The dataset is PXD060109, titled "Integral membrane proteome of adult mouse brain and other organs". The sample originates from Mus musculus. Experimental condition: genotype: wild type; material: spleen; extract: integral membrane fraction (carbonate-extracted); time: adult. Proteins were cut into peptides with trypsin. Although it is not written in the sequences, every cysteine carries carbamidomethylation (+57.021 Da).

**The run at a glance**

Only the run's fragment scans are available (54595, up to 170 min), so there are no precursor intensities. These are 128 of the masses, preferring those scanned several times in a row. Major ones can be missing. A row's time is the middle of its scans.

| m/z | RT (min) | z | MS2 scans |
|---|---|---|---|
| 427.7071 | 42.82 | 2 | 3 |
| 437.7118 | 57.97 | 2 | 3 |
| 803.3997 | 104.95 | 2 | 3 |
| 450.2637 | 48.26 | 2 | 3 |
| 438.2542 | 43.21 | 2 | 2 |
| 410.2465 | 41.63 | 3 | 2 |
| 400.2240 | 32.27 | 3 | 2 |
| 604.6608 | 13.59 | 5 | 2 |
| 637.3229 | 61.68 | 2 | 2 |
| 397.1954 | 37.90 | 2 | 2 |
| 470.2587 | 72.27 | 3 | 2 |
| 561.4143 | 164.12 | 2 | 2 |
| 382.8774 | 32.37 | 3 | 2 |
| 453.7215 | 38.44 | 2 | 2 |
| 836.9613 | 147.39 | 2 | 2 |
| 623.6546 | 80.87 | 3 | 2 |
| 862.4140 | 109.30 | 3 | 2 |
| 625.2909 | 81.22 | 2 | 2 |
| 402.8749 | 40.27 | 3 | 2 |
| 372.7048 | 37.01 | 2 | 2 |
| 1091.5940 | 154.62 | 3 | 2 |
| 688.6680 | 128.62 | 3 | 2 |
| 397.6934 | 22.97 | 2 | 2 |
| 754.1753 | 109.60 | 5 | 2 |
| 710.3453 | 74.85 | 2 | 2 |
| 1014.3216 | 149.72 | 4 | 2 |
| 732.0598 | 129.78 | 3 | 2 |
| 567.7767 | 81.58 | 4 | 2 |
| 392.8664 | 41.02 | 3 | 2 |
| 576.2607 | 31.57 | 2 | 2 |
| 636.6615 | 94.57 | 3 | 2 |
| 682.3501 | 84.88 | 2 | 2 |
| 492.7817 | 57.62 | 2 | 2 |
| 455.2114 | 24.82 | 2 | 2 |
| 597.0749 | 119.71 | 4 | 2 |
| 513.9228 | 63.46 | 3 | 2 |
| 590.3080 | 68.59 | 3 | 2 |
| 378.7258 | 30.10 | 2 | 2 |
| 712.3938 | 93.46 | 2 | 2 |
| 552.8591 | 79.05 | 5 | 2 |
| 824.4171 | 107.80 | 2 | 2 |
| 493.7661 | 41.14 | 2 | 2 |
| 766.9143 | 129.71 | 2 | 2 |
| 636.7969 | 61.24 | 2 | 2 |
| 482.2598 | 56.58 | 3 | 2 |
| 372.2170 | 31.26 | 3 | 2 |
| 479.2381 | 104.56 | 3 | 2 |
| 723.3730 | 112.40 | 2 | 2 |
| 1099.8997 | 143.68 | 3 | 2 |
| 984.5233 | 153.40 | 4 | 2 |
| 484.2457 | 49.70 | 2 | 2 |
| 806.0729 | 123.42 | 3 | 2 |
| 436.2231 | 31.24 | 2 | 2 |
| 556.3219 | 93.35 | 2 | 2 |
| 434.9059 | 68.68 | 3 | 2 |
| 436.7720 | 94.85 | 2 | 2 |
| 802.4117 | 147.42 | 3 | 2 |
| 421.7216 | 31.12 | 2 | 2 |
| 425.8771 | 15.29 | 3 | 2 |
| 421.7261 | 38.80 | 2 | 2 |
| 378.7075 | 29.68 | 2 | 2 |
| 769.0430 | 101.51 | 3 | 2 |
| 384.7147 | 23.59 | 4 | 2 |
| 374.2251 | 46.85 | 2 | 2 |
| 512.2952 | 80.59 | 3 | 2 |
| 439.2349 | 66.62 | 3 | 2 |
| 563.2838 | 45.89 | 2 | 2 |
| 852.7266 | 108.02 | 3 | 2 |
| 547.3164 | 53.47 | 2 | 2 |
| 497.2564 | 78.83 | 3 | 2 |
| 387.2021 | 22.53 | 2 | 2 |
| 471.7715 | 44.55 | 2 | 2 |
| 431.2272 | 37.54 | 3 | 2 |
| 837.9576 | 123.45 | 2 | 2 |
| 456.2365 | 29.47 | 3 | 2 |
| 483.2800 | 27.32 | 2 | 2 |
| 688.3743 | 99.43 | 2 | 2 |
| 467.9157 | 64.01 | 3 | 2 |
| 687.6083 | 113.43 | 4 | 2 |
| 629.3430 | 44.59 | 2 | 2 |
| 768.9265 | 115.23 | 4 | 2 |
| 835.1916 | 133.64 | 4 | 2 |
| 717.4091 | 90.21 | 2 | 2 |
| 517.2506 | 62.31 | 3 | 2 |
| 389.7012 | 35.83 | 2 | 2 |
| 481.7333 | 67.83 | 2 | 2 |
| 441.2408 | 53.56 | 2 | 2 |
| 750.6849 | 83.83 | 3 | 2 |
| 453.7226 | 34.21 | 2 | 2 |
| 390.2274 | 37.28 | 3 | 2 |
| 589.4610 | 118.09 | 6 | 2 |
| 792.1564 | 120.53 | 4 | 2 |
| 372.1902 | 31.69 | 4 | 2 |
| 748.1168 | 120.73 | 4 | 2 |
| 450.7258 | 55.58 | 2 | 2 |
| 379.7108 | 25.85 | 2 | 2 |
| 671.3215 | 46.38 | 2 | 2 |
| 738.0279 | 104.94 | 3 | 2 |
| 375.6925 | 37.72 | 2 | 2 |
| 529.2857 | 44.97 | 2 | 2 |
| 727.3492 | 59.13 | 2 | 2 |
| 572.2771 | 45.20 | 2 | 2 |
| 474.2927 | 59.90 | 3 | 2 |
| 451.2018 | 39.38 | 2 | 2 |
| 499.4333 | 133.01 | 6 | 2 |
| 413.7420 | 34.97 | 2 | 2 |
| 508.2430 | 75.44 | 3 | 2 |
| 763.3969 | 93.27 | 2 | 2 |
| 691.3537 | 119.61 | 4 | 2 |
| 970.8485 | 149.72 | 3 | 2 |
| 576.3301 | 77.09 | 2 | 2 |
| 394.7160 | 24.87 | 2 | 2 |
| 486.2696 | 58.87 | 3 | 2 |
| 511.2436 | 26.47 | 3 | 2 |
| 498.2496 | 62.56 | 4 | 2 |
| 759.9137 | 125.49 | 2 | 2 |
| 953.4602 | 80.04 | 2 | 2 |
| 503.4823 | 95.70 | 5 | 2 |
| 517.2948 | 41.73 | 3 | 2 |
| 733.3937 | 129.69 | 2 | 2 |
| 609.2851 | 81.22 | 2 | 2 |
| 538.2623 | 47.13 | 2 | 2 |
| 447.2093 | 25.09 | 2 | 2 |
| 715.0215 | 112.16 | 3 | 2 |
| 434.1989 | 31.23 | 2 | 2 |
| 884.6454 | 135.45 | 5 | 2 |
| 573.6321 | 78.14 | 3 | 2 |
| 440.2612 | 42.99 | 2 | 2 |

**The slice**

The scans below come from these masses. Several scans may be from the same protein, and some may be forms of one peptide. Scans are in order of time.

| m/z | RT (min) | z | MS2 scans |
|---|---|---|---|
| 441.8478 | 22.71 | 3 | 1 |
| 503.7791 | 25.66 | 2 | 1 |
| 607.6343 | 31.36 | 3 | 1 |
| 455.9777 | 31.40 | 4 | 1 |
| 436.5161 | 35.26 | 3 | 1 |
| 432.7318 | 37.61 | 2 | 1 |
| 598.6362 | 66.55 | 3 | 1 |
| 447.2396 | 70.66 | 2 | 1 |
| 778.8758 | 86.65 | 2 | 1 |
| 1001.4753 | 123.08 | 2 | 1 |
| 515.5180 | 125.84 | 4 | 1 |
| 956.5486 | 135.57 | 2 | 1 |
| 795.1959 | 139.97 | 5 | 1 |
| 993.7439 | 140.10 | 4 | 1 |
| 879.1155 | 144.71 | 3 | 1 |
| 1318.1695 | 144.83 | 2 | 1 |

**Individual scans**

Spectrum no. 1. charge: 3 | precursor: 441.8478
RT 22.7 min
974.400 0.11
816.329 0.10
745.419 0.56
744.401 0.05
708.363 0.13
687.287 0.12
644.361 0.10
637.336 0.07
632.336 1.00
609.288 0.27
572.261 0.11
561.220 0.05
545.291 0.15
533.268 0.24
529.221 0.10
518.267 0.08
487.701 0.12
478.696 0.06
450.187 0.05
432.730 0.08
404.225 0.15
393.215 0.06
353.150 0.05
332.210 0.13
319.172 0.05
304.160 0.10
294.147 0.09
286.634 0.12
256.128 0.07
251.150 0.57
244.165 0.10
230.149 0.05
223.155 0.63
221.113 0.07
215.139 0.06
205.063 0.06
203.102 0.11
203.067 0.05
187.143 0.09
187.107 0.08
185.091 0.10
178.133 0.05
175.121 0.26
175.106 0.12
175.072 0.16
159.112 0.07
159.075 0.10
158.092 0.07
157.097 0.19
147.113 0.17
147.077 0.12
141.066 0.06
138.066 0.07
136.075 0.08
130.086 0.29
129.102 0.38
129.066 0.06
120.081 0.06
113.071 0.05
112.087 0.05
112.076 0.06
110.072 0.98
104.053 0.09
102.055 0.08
Assignment: TTM[+15.9949]GTEDMHER, probability 99%
Fragment matches: 102.055 [immonium E], 104.053 [immonium M], 110.072 [immonium H], 112.087 [immonium R-17], 158.092 [y1-17], 175.106 [a2], 175.121 [y1], 185.091 [b2-18], 203.102 [b2], 221.113 [y3(2+)], 286.634 [y4(2+)], 304.160 [y2], 450.187 [y7-18(2+)], 478.696 [y8-18(2+)], 487.701 [y8(2+)], 529.221 [y9-64(2+)], 561.220 [y9(2+)], 572.261 [y4], 687.287 [y5], 816.329 [y6], 974.400 [y8]
Apparently also in the isolation window: HLVEAASR (2+, m/z 441.74): 251.150 [b2], 404.225 [y4], 533.268 [y5], 632.336 [y6], 708.363 [b7], 745.419 [y7]

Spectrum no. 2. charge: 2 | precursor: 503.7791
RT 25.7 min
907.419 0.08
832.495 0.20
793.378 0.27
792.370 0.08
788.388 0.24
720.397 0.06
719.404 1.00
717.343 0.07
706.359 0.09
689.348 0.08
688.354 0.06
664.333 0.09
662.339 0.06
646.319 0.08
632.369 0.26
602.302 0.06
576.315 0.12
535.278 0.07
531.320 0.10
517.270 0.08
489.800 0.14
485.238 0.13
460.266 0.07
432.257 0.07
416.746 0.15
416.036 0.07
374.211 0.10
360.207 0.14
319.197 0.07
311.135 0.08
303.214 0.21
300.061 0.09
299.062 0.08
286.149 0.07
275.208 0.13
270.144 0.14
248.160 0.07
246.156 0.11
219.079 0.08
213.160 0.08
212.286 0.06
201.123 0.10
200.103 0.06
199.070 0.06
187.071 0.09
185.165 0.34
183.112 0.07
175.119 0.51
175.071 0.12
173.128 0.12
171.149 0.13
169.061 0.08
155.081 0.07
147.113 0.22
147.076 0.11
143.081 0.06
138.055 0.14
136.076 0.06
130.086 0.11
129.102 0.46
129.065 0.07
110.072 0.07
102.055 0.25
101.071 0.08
Assignment: SSISTVEKR, probability 99%
Fragment matches: 102.055 [immonium E], 147.076 [a2], 175.071 [b2], 175.119 [y1], 270.144 [b3-18], 303.214 [y2], 360.207 [y6(2+)], 416.746 [y7(2+)], 432.257 [y3], 460.266 [y8(2+)], 531.320 [y4], 632.369 [y5], 719.404 [y6], 832.495 [y7]

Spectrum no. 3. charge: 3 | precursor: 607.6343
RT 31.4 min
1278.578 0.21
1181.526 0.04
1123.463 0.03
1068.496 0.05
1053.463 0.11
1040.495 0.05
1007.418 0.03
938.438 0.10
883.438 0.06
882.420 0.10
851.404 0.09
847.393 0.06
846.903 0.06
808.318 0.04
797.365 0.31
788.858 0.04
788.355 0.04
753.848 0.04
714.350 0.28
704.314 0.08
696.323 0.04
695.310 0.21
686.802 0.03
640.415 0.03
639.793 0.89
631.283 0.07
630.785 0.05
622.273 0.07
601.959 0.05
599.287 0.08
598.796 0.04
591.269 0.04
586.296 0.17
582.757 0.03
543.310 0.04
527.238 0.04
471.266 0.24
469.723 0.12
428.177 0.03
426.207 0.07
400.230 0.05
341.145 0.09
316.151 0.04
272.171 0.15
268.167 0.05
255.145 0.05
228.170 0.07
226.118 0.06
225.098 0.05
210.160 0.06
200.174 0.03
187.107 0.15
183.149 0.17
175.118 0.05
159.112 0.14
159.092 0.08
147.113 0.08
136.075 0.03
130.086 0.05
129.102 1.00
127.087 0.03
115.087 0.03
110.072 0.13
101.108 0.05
Assignment: KVSVEPQDSHQDAQPR, probability 99%
Fragment matches: 101.108 [a1], 110.072 [immonium H], 159.112 [internal VS-28], 175.118 [y1], 187.107 [internal VS], 200.174 [a2], 210.160 [b2-18], 225.098 [internal SH], 226.118 [internal PQ], 228.170 [b2], 255.145 [y2-17], 272.171 [y2], 316.151 [internal SVE], 341.145 [internal PQD], 400.230 [y3], 426.207 [y7(2+)], 428.177 [internal PQDS], 469.723 [y8(2+)], 471.266 [y4], 527.238 [y9(2+)], 543.310 [b5], 582.757 [y10-17(2+)], 586.296 [y5], 591.269 [y10(2+)], 601.959 [precursor-17(3+)], 630.785 [y11-18(2+)], 631.283 [y11-17(2+)], 639.793 [y11(2+)], 695.310 [y12-18(2+)], 704.314 [y12(2+)], 714.350 [y6], 753.848 [y13(2+)], 788.355 [y14-18(2+)], 788.858 [y14-17(2+)], 797.365 [y14(2+)], 846.903 [y15(2+)], 851.404 [y7], 938.438 [y8], 1053.463 [y9], 1181.526 [y10], 1278.578 [y11]

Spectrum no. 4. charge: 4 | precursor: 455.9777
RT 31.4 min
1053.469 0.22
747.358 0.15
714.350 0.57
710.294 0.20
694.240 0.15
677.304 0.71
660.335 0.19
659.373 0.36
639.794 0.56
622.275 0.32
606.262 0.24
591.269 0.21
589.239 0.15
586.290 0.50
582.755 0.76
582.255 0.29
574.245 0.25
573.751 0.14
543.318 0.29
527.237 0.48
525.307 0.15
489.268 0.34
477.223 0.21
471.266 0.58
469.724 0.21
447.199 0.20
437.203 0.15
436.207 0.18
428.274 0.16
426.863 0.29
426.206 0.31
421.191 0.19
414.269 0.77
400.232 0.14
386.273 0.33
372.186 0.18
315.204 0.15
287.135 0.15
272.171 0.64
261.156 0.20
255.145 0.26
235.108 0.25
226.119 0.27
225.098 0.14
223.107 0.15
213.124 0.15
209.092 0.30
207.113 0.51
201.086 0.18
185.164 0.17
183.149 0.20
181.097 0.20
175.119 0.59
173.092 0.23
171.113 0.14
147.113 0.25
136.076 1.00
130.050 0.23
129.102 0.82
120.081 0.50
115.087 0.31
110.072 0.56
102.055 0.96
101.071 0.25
Same neutral mass as scan 3, at another charge and at about the same time. Shared peaks include scan 3's y5, y6, y7(2+), y8(2+), y9, y9(2+), y10(2+) and y11(2+).
Assignment: KVSVEPQDSHQDAQPR, probability 99%
Fragment matches: 101.071 [immonium Q], 102.055 [immonium E], 110.072 [immonium H], 175.119 [y1], 225.098 [internal SH], 226.119 [internal PQ], 255.145 [y2-17], 272.171 [y2], 315.204 [b3], 386.273 [a4], 400.232 [y3], 414.269 [b4], 426.206 [y7(2+)], 426.863 [y11(3+)], 469.724 [y8(2+)], 471.266 [y4], 525.307 [b5-18], 527.237 [y9(2+)], 543.318 [b5], 582.255 [y10-18(2+)], 582.755 [y10-17(2+)], 586.290 [y5], 591.269 [y10(2+)], 639.794 [y11(2+)], 714.350 [y6], 1053.469 [y9]

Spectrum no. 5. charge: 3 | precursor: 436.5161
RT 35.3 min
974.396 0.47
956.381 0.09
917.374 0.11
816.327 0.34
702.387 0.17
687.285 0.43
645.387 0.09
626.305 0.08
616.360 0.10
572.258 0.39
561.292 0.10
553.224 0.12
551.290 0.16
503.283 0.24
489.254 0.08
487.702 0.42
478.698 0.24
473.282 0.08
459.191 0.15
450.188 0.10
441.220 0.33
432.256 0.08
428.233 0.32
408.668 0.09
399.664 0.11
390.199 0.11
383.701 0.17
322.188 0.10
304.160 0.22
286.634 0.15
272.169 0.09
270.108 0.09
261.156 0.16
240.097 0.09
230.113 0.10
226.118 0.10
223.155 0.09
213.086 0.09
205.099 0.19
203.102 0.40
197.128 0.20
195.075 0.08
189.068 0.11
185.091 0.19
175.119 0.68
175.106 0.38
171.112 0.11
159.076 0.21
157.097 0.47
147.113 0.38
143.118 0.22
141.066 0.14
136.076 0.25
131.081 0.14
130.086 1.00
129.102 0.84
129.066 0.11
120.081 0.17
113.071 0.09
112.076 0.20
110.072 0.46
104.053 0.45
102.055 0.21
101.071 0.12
Against scan 1, this peptide measures about 16.00 Da lighter. Recurring here: scan 1's y1, y2, y4, y4(2+), y5, y6, y8 and y8(2+). Moved by the same mass, divided by the ion's charge: scan 1's y9(2+) to 553.224.
Assignment: TTMGTEDMHER, probability 99%
Fragment matches: 102.055 [immonium E], 104.053 [immonium M], 110.072 [immonium H], 131.081 [internal GT-28], 141.066 [internal GT-18], 159.076 [internal GT], 175.106 [a2], 175.119 [y1], 185.091 [b2-18], 189.068 [internal MG], 203.102 [b2], 286.634 [y4(2+)], 304.160 [y2], 399.664 [y6-18(2+)], 408.668 [y6(2+)], 441.220 [y3], 450.188 [y7-18(2+)], 459.191 [y7(2+)], 478.698 [y8-18(2+)], 487.702 [y8(2+)], 553.224 [y9(2+)], 572.258 [y4], 687.285 [y5], 816.327 [y6], 917.374 [y7], 956.381 [y8-18], 974.396 [y8]

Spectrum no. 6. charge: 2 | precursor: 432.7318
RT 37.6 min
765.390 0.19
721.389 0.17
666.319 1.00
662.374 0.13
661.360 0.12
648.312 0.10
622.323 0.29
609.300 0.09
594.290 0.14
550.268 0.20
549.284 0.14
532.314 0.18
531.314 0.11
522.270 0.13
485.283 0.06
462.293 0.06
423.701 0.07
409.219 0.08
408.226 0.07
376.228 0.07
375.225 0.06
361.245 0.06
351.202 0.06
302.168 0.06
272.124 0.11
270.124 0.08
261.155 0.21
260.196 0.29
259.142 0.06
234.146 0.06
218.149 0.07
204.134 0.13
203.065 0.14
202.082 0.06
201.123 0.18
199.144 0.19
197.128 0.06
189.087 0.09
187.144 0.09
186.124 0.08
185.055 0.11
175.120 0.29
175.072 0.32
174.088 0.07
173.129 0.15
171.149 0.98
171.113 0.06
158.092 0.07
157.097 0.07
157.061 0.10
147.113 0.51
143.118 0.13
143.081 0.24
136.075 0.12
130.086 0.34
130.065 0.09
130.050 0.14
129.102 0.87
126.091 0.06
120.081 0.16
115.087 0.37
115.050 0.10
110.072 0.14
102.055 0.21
Assignment: VVGSGGFGGK, probability 99%
Fragment matches: 120.081 [immonium F], 129.102 [y1-18], 130.086 [y1-17], 147.113 [y1], 171.149 [a2], 186.124 [y2-18], 199.144 [b2], 202.082 [internal GSG], 204.134 [y2], 261.155 [y3], 408.226 [y4], 522.270 [y6], 609.300 [y7], 648.312 [y8-18], 666.319 [y8], 765.390 [y9]

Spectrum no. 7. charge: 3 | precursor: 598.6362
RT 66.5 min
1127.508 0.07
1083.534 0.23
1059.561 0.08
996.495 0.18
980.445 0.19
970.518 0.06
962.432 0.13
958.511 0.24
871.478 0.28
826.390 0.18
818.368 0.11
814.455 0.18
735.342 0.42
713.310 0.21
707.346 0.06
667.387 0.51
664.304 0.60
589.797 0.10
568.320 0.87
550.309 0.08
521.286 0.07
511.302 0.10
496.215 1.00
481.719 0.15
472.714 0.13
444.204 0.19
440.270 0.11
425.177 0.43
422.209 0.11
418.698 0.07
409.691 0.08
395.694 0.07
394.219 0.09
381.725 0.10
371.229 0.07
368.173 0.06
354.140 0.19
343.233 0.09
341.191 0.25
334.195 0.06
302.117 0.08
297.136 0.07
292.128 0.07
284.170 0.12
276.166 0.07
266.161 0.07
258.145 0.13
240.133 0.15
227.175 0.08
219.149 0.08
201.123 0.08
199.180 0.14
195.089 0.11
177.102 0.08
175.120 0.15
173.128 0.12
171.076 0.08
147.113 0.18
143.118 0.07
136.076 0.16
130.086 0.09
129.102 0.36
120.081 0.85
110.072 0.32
Assignment: [+27.9949]-TSHAAPAATSGFVGAVGHK, probability 80%
Fragment matches: 110.072 [immonium H], 120.081 [immonium F], 129.102 [y1-18], 130.086 [y1-17], 147.113 [y1], 195.089 [internal GH], 240.133 [internal AAP], 266.161 [y2-18], 284.170 [y2], 292.128 [internal SGF], 297.136 [b6(2+)], 334.195 [y7(2+)], 341.191 [y3], 354.140 [b3], 368.173 [b8(2+)], 409.691 [b9-18(2+)], 418.698 [b9(2+)], 425.177 [b4], 481.719 [b11-18(2+)], 496.215 [b5], 511.302 [y5], 568.320 [y6], 664.304 [b7], 667.387 [y7], 707.346 [a8], 735.342 [b8], 814.455 [y8], 818.368 [b9-18], 871.478 [y9], 958.511 [y10], 962.432 [b11-18], 980.445 [b11], 1059.561 [y11], 1127.508 [b12]

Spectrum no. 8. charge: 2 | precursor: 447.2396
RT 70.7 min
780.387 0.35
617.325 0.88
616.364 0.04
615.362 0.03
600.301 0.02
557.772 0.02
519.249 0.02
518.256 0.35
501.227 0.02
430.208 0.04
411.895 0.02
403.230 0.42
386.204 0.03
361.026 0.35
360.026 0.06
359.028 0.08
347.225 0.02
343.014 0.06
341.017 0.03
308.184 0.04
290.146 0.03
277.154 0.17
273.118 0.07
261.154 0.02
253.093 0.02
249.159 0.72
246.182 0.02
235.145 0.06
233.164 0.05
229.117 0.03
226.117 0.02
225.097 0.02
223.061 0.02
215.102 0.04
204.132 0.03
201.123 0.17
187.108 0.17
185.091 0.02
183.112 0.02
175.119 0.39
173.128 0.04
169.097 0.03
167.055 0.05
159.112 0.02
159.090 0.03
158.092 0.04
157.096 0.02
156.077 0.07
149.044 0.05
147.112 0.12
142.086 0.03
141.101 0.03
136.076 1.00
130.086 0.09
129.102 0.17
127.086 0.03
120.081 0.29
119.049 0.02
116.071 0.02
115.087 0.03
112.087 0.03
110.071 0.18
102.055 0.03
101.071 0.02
Assignment: LYVDIDR, probability 99%
Fragment matches: 112.087 [immonium R-17], 136.076 [immonium Y], 158.092 [y1-17], 175.119 [y1], 187.108 [internal VD-28], 201.123 [internal DI-28], 215.102 [internal VD], 229.117 [internal DI], 249.159 [a2], 273.118 [y2-17], 277.154 [b2], 290.146 [y2], 386.204 [y3-17], 403.230 [y3], 501.227 [y4-17], 518.256 [y4], 600.301 [y5-17], 617.325 [y5], 780.387 [y6]

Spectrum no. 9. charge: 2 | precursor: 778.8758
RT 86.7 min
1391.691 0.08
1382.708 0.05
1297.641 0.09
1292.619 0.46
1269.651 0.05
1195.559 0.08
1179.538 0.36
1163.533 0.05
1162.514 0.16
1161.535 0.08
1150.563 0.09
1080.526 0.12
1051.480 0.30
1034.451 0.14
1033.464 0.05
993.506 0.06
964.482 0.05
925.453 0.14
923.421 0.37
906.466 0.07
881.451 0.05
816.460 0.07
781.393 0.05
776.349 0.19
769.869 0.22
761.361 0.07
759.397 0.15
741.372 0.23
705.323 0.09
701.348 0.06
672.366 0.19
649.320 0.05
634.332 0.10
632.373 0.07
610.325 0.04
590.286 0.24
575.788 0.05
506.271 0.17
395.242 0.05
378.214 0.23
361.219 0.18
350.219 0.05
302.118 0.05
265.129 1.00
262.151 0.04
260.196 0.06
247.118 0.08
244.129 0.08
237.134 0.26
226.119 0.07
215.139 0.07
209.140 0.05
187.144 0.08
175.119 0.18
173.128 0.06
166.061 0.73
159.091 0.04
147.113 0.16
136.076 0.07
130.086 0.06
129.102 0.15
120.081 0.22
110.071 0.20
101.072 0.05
Assignment: [+27.9949]-HVLQQFADNDVSR, probability 90%
Fragment matches: 101.072 [immonium Q], 110.071 [immonium H], 120.081 [immonium F], 166.061 [b1], 175.119 [y1], 237.134 [a2], 247.118 [b2-18], 262.151 [y2], 265.129 [b2], 350.219 [a3], 361.219 [y3], 378.214 [b3], 506.271 [b4], 590.286 [y5], 634.332 [b5], 705.323 [y6], 769.869 [precursor-18(2+)], 776.349 [y7], 781.393 [b6], 923.421 [y8], 1033.464 [y9-18], 1034.451 [y9-17], 1051.480 [y9], 1161.535 [y10-18], 1162.514 [y10-17], 1179.538 [y10], 1292.619 [y11], 1391.691 [y12]

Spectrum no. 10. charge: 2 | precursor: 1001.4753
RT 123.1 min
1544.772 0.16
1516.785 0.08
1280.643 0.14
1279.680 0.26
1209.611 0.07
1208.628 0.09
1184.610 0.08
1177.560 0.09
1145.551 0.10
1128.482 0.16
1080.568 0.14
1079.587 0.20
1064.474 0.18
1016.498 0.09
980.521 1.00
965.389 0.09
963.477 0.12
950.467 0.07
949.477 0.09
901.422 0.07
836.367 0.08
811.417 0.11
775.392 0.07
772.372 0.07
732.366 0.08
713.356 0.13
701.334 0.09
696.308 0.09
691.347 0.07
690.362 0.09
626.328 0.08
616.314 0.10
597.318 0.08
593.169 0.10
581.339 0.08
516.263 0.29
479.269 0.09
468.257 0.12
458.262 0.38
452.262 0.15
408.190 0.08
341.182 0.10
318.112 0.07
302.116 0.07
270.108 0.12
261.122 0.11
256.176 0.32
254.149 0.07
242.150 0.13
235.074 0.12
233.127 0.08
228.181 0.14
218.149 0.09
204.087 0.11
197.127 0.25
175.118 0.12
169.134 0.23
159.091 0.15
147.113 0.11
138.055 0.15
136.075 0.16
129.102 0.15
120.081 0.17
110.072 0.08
Assignment: SM[+15.9949]M[+15.9949]NGGLAEVPGLSFNFAK, probability 99%
Fragment matches: 120.081 [immonium F], 129.102 [y1-18], 147.113 [y1], 218.149 [y2], 235.074 [b2], 242.150 [internal GLA], 254.149 [internal VPG], 318.112 [b3-64], 593.169 [b6-17], 626.328 [y5], 713.356 [y6], 980.521 [y9], 1079.587 [y10], 1208.628 [y11]

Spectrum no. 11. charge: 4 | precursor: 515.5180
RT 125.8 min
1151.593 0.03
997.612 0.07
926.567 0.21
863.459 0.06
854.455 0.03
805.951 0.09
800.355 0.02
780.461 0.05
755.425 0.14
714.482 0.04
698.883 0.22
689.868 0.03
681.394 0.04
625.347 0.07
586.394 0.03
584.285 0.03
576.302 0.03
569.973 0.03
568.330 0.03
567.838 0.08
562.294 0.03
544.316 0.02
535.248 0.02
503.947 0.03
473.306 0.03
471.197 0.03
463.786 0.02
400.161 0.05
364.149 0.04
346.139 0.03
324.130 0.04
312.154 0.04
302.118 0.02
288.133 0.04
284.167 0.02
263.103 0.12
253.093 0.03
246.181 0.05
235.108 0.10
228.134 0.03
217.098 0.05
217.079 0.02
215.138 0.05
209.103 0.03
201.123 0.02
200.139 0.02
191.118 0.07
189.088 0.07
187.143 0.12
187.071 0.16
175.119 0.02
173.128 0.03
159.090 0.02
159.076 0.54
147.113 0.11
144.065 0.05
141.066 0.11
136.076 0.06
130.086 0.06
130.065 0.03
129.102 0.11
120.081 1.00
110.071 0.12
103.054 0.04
Assignment: DAFDTLFDHAPDKLNLVK, probability 99%
Fragment matches: 110.071 [immonium H], 120.081 [immonium F], 129.102 [y1-18], 130.086 [y1-17], 147.113 [y1], 159.076 [a2], 187.071 [b2], 187.143 [internal TL-28], 200.139 [internal LN-28], 209.103 [internal HA], 215.138 [internal TL], 228.134 [internal LN], 235.108 [internal FD-28], 246.181 [y2], 253.093 [internal DH], 263.103 [internal FD], 324.130 [internal DHA], 346.139 [internal FDT-18], 364.149 [internal FDT], 400.161 [internal FDH], 463.786 [y8(2+)], 471.197 [internal FDHA], 473.306 [y4], 503.947 [y13(3+)], 567.838 [y10(2+)], 586.394 [y5], 625.347 [y11(2+)], 681.394 [internal PDKLNL], 689.868 [y12-18(2+)], 698.883 [y12(2+)], 714.482 [y6], 755.425 [y13(2+)], 805.951 [y14(2+)], 854.455 [y15-18(2+)], 863.459 [y15(2+)], 926.567 [y8], 997.612 [y9]

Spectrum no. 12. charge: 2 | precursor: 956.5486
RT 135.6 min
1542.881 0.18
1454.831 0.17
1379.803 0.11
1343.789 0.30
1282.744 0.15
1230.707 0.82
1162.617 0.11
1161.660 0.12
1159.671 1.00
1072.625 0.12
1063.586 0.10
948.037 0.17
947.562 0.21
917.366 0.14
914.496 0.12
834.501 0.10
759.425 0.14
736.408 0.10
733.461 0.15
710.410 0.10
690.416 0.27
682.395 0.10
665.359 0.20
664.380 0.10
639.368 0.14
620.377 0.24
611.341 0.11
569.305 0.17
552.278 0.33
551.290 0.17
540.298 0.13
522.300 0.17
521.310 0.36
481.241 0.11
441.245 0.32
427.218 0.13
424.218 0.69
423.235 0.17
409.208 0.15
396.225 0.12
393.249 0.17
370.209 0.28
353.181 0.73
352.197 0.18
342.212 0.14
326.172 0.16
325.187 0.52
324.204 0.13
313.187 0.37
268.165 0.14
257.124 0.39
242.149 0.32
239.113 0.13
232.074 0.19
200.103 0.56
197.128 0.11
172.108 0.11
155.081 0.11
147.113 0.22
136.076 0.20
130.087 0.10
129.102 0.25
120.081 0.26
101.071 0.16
Assignment: QAGLAQIAPDLTLVQFVK, probability 99%
Fragment matches: 101.071 [a1], 120.081 [immonium F], 129.102 [y1-18], 130.087 [y1-17], 147.113 [y1], 172.108 [a2], 200.103 [b2], 239.113 [b3-18], 242.149 [internal QI], 257.124 [b3], 313.187 [internal LAQ], 326.172 [internal PDL], 342.212 [a4], 352.197 [b4-18], 353.181 [b4-17], 370.209 [b4], 393.249 [y3], 423.235 [b5-18], 424.218 [b5-17], 427.218 [internal PDLT], 441.245 [b5], 521.310 [y4], 540.298 [internal PDLTL], 551.290 [b6-18], 552.278 [b6-17], 569.305 [b6], 620.377 [y5], 639.368 [internal PDLTLV], 664.380 [b7-18], 665.359 [b7-17], 682.395 [b7], 733.461 [y6], 834.501 [y7], 948.037 [precursor-17(2+)], 1159.671 [y10], 1162.617 [b12-17], 1230.707 [y11], 1343.789 [y12], 1454.831 [y13-17], 1542.881 [y14]

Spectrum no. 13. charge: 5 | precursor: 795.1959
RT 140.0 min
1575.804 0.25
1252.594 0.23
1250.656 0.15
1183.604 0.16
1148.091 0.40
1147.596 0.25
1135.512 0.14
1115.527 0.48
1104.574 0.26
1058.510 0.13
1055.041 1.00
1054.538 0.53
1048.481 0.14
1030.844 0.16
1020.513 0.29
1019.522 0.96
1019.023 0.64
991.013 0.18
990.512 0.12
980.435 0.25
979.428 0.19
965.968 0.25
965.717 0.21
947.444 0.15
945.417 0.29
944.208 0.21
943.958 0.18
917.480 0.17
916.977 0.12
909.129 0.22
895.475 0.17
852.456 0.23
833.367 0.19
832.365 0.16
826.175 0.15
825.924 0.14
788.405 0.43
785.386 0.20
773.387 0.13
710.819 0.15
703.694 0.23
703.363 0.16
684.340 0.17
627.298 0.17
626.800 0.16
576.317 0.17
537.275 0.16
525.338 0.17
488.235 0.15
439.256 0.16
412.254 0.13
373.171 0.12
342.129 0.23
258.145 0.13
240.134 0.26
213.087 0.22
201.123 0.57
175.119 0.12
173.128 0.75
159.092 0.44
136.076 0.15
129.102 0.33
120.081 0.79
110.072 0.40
Assignment: LSGDWNPLHIDPDFASVAGFEKPILHGLCTFGFSAR, probability 99%
Fragment matches: 110.072 [immonium H], 120.081 [immonium F], 159.092 [immonium W], 173.128 [a2], 175.119 [y1], 201.123 [b2], 213.087 [internal DP], 240.134 [b3-18], 258.145 [b3], 373.171 [b4], 537.275 [y5], 576.317 [internal PLHID], 626.800 [y11(2+)], 627.298 [y11(2+) isotope], 684.340 [y6], 703.363 [y19(3+)], 703.694 [y19(3+) isotope], 785.386 [y7], 788.405 [y14(2+)], 852.456 [y15(2+)], 916.977 [y16(2+)], 917.480 [y16(2+) isotope], 945.417 [y8], 990.512 [y17(2+)], 991.013 [y17(2+) isotope], 1019.023 [y18(2+)], 1019.522 [y18(2+) isotope], 1054.538 [y19(2+)], 1055.041 [y19(2+) isotope], 1058.510 [y9], 1115.527 [y10], 1147.596 [y21(2+)], 1148.091 [y21(2+) isotope], 1252.594 [y11], 1575.804 [y14]
Apparently also in the isolation window: QLGIIPLLDPEDVFTENPDEK (3+, m/z 794.74): 412.254 [b4], 488.235 [y4], 525.338 [b5], 832.365 [y7]

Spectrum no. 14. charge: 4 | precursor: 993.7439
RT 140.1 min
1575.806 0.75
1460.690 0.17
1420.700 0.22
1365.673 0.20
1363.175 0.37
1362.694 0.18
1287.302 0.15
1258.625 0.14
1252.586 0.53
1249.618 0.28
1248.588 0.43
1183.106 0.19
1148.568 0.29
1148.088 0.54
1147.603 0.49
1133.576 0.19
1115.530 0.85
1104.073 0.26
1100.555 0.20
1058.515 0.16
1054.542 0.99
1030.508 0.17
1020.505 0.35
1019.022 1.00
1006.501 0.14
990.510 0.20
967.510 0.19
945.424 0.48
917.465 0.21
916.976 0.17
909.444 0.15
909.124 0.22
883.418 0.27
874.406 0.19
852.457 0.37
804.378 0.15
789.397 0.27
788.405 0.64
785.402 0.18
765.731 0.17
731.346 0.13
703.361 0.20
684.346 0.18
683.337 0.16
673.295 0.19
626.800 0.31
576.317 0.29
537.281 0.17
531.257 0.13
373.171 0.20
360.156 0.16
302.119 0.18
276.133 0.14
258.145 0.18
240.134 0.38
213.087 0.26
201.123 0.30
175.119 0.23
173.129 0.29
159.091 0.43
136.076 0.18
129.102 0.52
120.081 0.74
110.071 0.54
Same neutral mass as scan 13, at another charge and at about the same time. The peaks in common include scan 13's y14(2+), y15(2+), y16(2+), y17(2+), y18(2+), y19(2+), y19(3+) and y21(2+).
Assignment: LSGDWNPLHIDPDFASVAGFEKPILHGLCTFGFSAR, probability 99%
Fragment matches: 110.071 [immonium H], 120.081 [immonium F], 159.091 [immonium W], 173.129 [a2], 175.119 [y1], 201.123 [b2], 213.087 [internal DP], 240.134 [b3-18], 258.145 [b3], 276.133 [internal AGF], 360.156 [internal PDF], 373.171 [b4], 537.281 [y5], 576.317 [internal PLHID], 626.800 [y11(2+)], 673.295 [b6], 683.337 [y12(2+)], 684.346 [y6], 703.361 [y19(3+)], 785.402 [y7], 788.405 [y14(2+)], 804.378 [b14(2+)], 852.457 [y15(2+)], 874.406 [b16-18(2+)], 883.418 [b8], 916.976 [y16(2+)], 945.424 [y8], 990.510 [y17(2+)], 1019.022 [y18(2+)], 1020.505 [b9], 1030.508 [y28(3+)], 1054.542 [y19(2+)], 1058.515 [y9], 1100.555 [y30(3+)], 1104.073 [y20(2+)], 1115.530 [y10], 1133.576 [b10], 1147.603 [y21(2+)], 1183.106 [y22(2+)], 1248.588 [b11], 1252.586 [y11], 1362.694 [y25(2+)], 1365.673 [y12], 1420.700 [b26-17(2+)], 1460.690 [b13], 1575.806 [y14]

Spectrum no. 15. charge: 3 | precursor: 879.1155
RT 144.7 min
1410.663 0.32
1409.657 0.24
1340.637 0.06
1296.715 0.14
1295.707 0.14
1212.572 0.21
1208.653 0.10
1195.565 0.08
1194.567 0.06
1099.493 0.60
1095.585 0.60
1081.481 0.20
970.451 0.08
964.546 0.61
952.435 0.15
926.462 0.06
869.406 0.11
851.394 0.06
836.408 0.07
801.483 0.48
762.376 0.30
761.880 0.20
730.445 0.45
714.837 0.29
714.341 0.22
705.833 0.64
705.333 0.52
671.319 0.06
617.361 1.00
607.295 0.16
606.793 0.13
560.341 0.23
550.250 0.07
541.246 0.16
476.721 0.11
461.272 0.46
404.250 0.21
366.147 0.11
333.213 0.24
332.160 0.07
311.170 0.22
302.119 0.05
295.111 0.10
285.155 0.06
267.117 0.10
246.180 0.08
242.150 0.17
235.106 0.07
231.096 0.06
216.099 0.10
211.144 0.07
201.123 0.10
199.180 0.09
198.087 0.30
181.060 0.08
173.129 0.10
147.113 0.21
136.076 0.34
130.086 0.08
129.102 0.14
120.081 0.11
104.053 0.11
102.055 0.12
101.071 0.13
Assignment: LPSFSSSYTELQSIMYALGVGASVK, probability 98%
Fragment matches: 101.071 [immonium Q], 102.055 [immonium E], 104.053 [immonium M], 120.081 [immonium F], 129.102 [y1-18], 130.086 [y1-17], 136.076 [immonium Y], 147.113 [y1], 173.129 [internal SI-28], 198.087 [internal QS-18], 201.123 [internal SI], 211.144 [b2], 216.099 [internal QS], 231.096 [internal TE], 235.106 [internal SF], 242.150 [internal LQ], 246.180 [y2], 267.117 [internal MY-28], 285.155 [internal GVGA], 295.111 [internal MY], 332.160 [internal PSF], 333.213 [y3], 366.147 [internal MYA], 404.250 [y4], 461.272 [y5], 560.341 [y6], 617.361 [y7], 730.445 [y8], 801.483 [y9], 851.394 [b8-18], 869.406 [b8], 952.435 [b9-18], 964.546 [y10], 970.451 [b9], 1081.481 [b10-18], 1095.585 [y11], 1099.493 [b10], 1194.567 [b11-18], 1195.565 [b11-18 isotope], 1212.572 [b11], 1295.707 [y13], 1296.715 [y13 isotope], 1340.637 [b12], 1409.657 [b13-18], 1410.663 [b13-18 isotope]

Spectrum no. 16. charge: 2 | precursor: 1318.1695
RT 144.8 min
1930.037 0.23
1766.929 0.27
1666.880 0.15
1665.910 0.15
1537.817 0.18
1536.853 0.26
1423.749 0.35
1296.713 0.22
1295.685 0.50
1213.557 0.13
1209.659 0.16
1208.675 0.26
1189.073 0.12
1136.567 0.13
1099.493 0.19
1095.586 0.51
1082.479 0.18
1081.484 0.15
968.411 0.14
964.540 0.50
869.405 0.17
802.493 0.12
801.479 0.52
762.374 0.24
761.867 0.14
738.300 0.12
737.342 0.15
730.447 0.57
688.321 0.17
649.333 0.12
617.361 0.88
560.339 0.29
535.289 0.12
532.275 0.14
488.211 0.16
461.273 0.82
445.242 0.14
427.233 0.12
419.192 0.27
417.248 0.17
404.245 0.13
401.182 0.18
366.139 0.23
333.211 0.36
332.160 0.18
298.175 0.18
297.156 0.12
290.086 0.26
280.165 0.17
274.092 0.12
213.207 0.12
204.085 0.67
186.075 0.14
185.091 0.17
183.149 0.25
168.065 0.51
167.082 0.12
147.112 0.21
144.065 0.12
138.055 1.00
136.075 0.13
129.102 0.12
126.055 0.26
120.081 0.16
Same neutral mass as scan 15, at another charge and at about the same time. The peaks in common include that scan's y5, y6, y7, y8, y9, y10, y11 and y13.
Assignment: LPSFSSSYTELQSIMYALGVGASVK, probability 99%
Fragment matches: 120.081 [immonium F], 129.102 [y1-18], 136.075 [immonium Y], 147.112 [y1], 167.082 [internal PS-18], 183.149 [a2], 185.091 [internal PS], 280.165 [b3-18], 298.175 [b3], 332.160 [internal PSF], 333.211 [y3], 404.245 [y4], 417.248 [a4], 419.192 [internal PSFS], 427.233 [b4-18], 445.242 [b4], 461.273 [y5], 532.275 [b5], 560.339 [y6], 617.361 [y7], 688.321 [b7-18], 730.447 [y8], 801.479 [y9], 869.405 [b8], 964.540 [y10], 1081.484 [b10-18], 1082.479 [b10-18 isotope], 1095.586 [y11], 1099.493 [b10], 1208.675 [y12], 1295.685 [y13], 1423.749 [y14], 1536.853 [y15], 1665.910 [y16], 1766.929 [y17]

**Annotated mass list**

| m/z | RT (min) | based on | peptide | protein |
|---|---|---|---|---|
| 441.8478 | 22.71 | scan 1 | TTM[+15.9949]GTEDMHER | Slco2b1 |
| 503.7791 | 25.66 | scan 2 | SSISTVEKR | Slco2b1 |
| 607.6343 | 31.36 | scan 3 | KVSVEPQDSHQDAQPR | Slco2b1 |
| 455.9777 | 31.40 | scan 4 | KVSVEPQDSHQDAQPR | Slco2b1 |
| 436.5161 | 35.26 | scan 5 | TTMGTEDMHER | Slco2b1 |
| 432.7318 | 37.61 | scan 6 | VVGSGGFGGK | Hsd17b4 |
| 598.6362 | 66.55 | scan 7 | [+27.9949]-TSHAAPAATSGFVGAVGHK (uncertain) | Hsd17b4, if the peptide is right |
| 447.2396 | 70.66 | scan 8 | LYVDIDR | Slco2b1 |
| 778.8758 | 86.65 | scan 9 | [+27.9949]-HVLQQFADNDVSR | Hsd17b4 |
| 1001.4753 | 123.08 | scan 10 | SM[+15.9949]M[+15.9949]NGGLAEVPGLSFNFAK | Hsd17b4 |
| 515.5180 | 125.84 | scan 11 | DAFDTLFDHAPDKLNLVK | Parvb |
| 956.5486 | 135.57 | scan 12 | QAGLAQIAPDLTLVQFVK | Slco2b1 |
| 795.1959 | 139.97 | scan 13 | LSGDWNPLHIDPDFASVAGFEKPILHGLCTFGFSAR | Hsd17b4 |
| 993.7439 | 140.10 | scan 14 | LSGDWNPLHIDPDFASVAGFEKPILHGLCTFGFSAR | Hsd17b4 |
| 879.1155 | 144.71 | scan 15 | LPSFSSSYTELQSIMYALGVGASVK | Hsd17b4 |
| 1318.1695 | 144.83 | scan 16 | LPSFSSSYTELQSIMYALGVGASVK | Hsd17b4 |

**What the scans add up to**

- Scans 1, 2, 3, 4, 5, 8 and 12: 5 peptides of Solute carrier organic anion transporter family member 2B1 (Slco2b1, Q8BXB6). These scans cover residues 8-34, 63-71, 243-249 and 330-347 of its 683 residues.
- Scans 6, 9, 10, 13, 14, 15 and 16: 5 peptides of Peroxisomal multifunctional enzyme type 2 (Hsd17b4, P51660). These scans cover residues 331-355, 384-402, 462-471 and 506-554 of its 735 residues. Scan 7 may belong here too.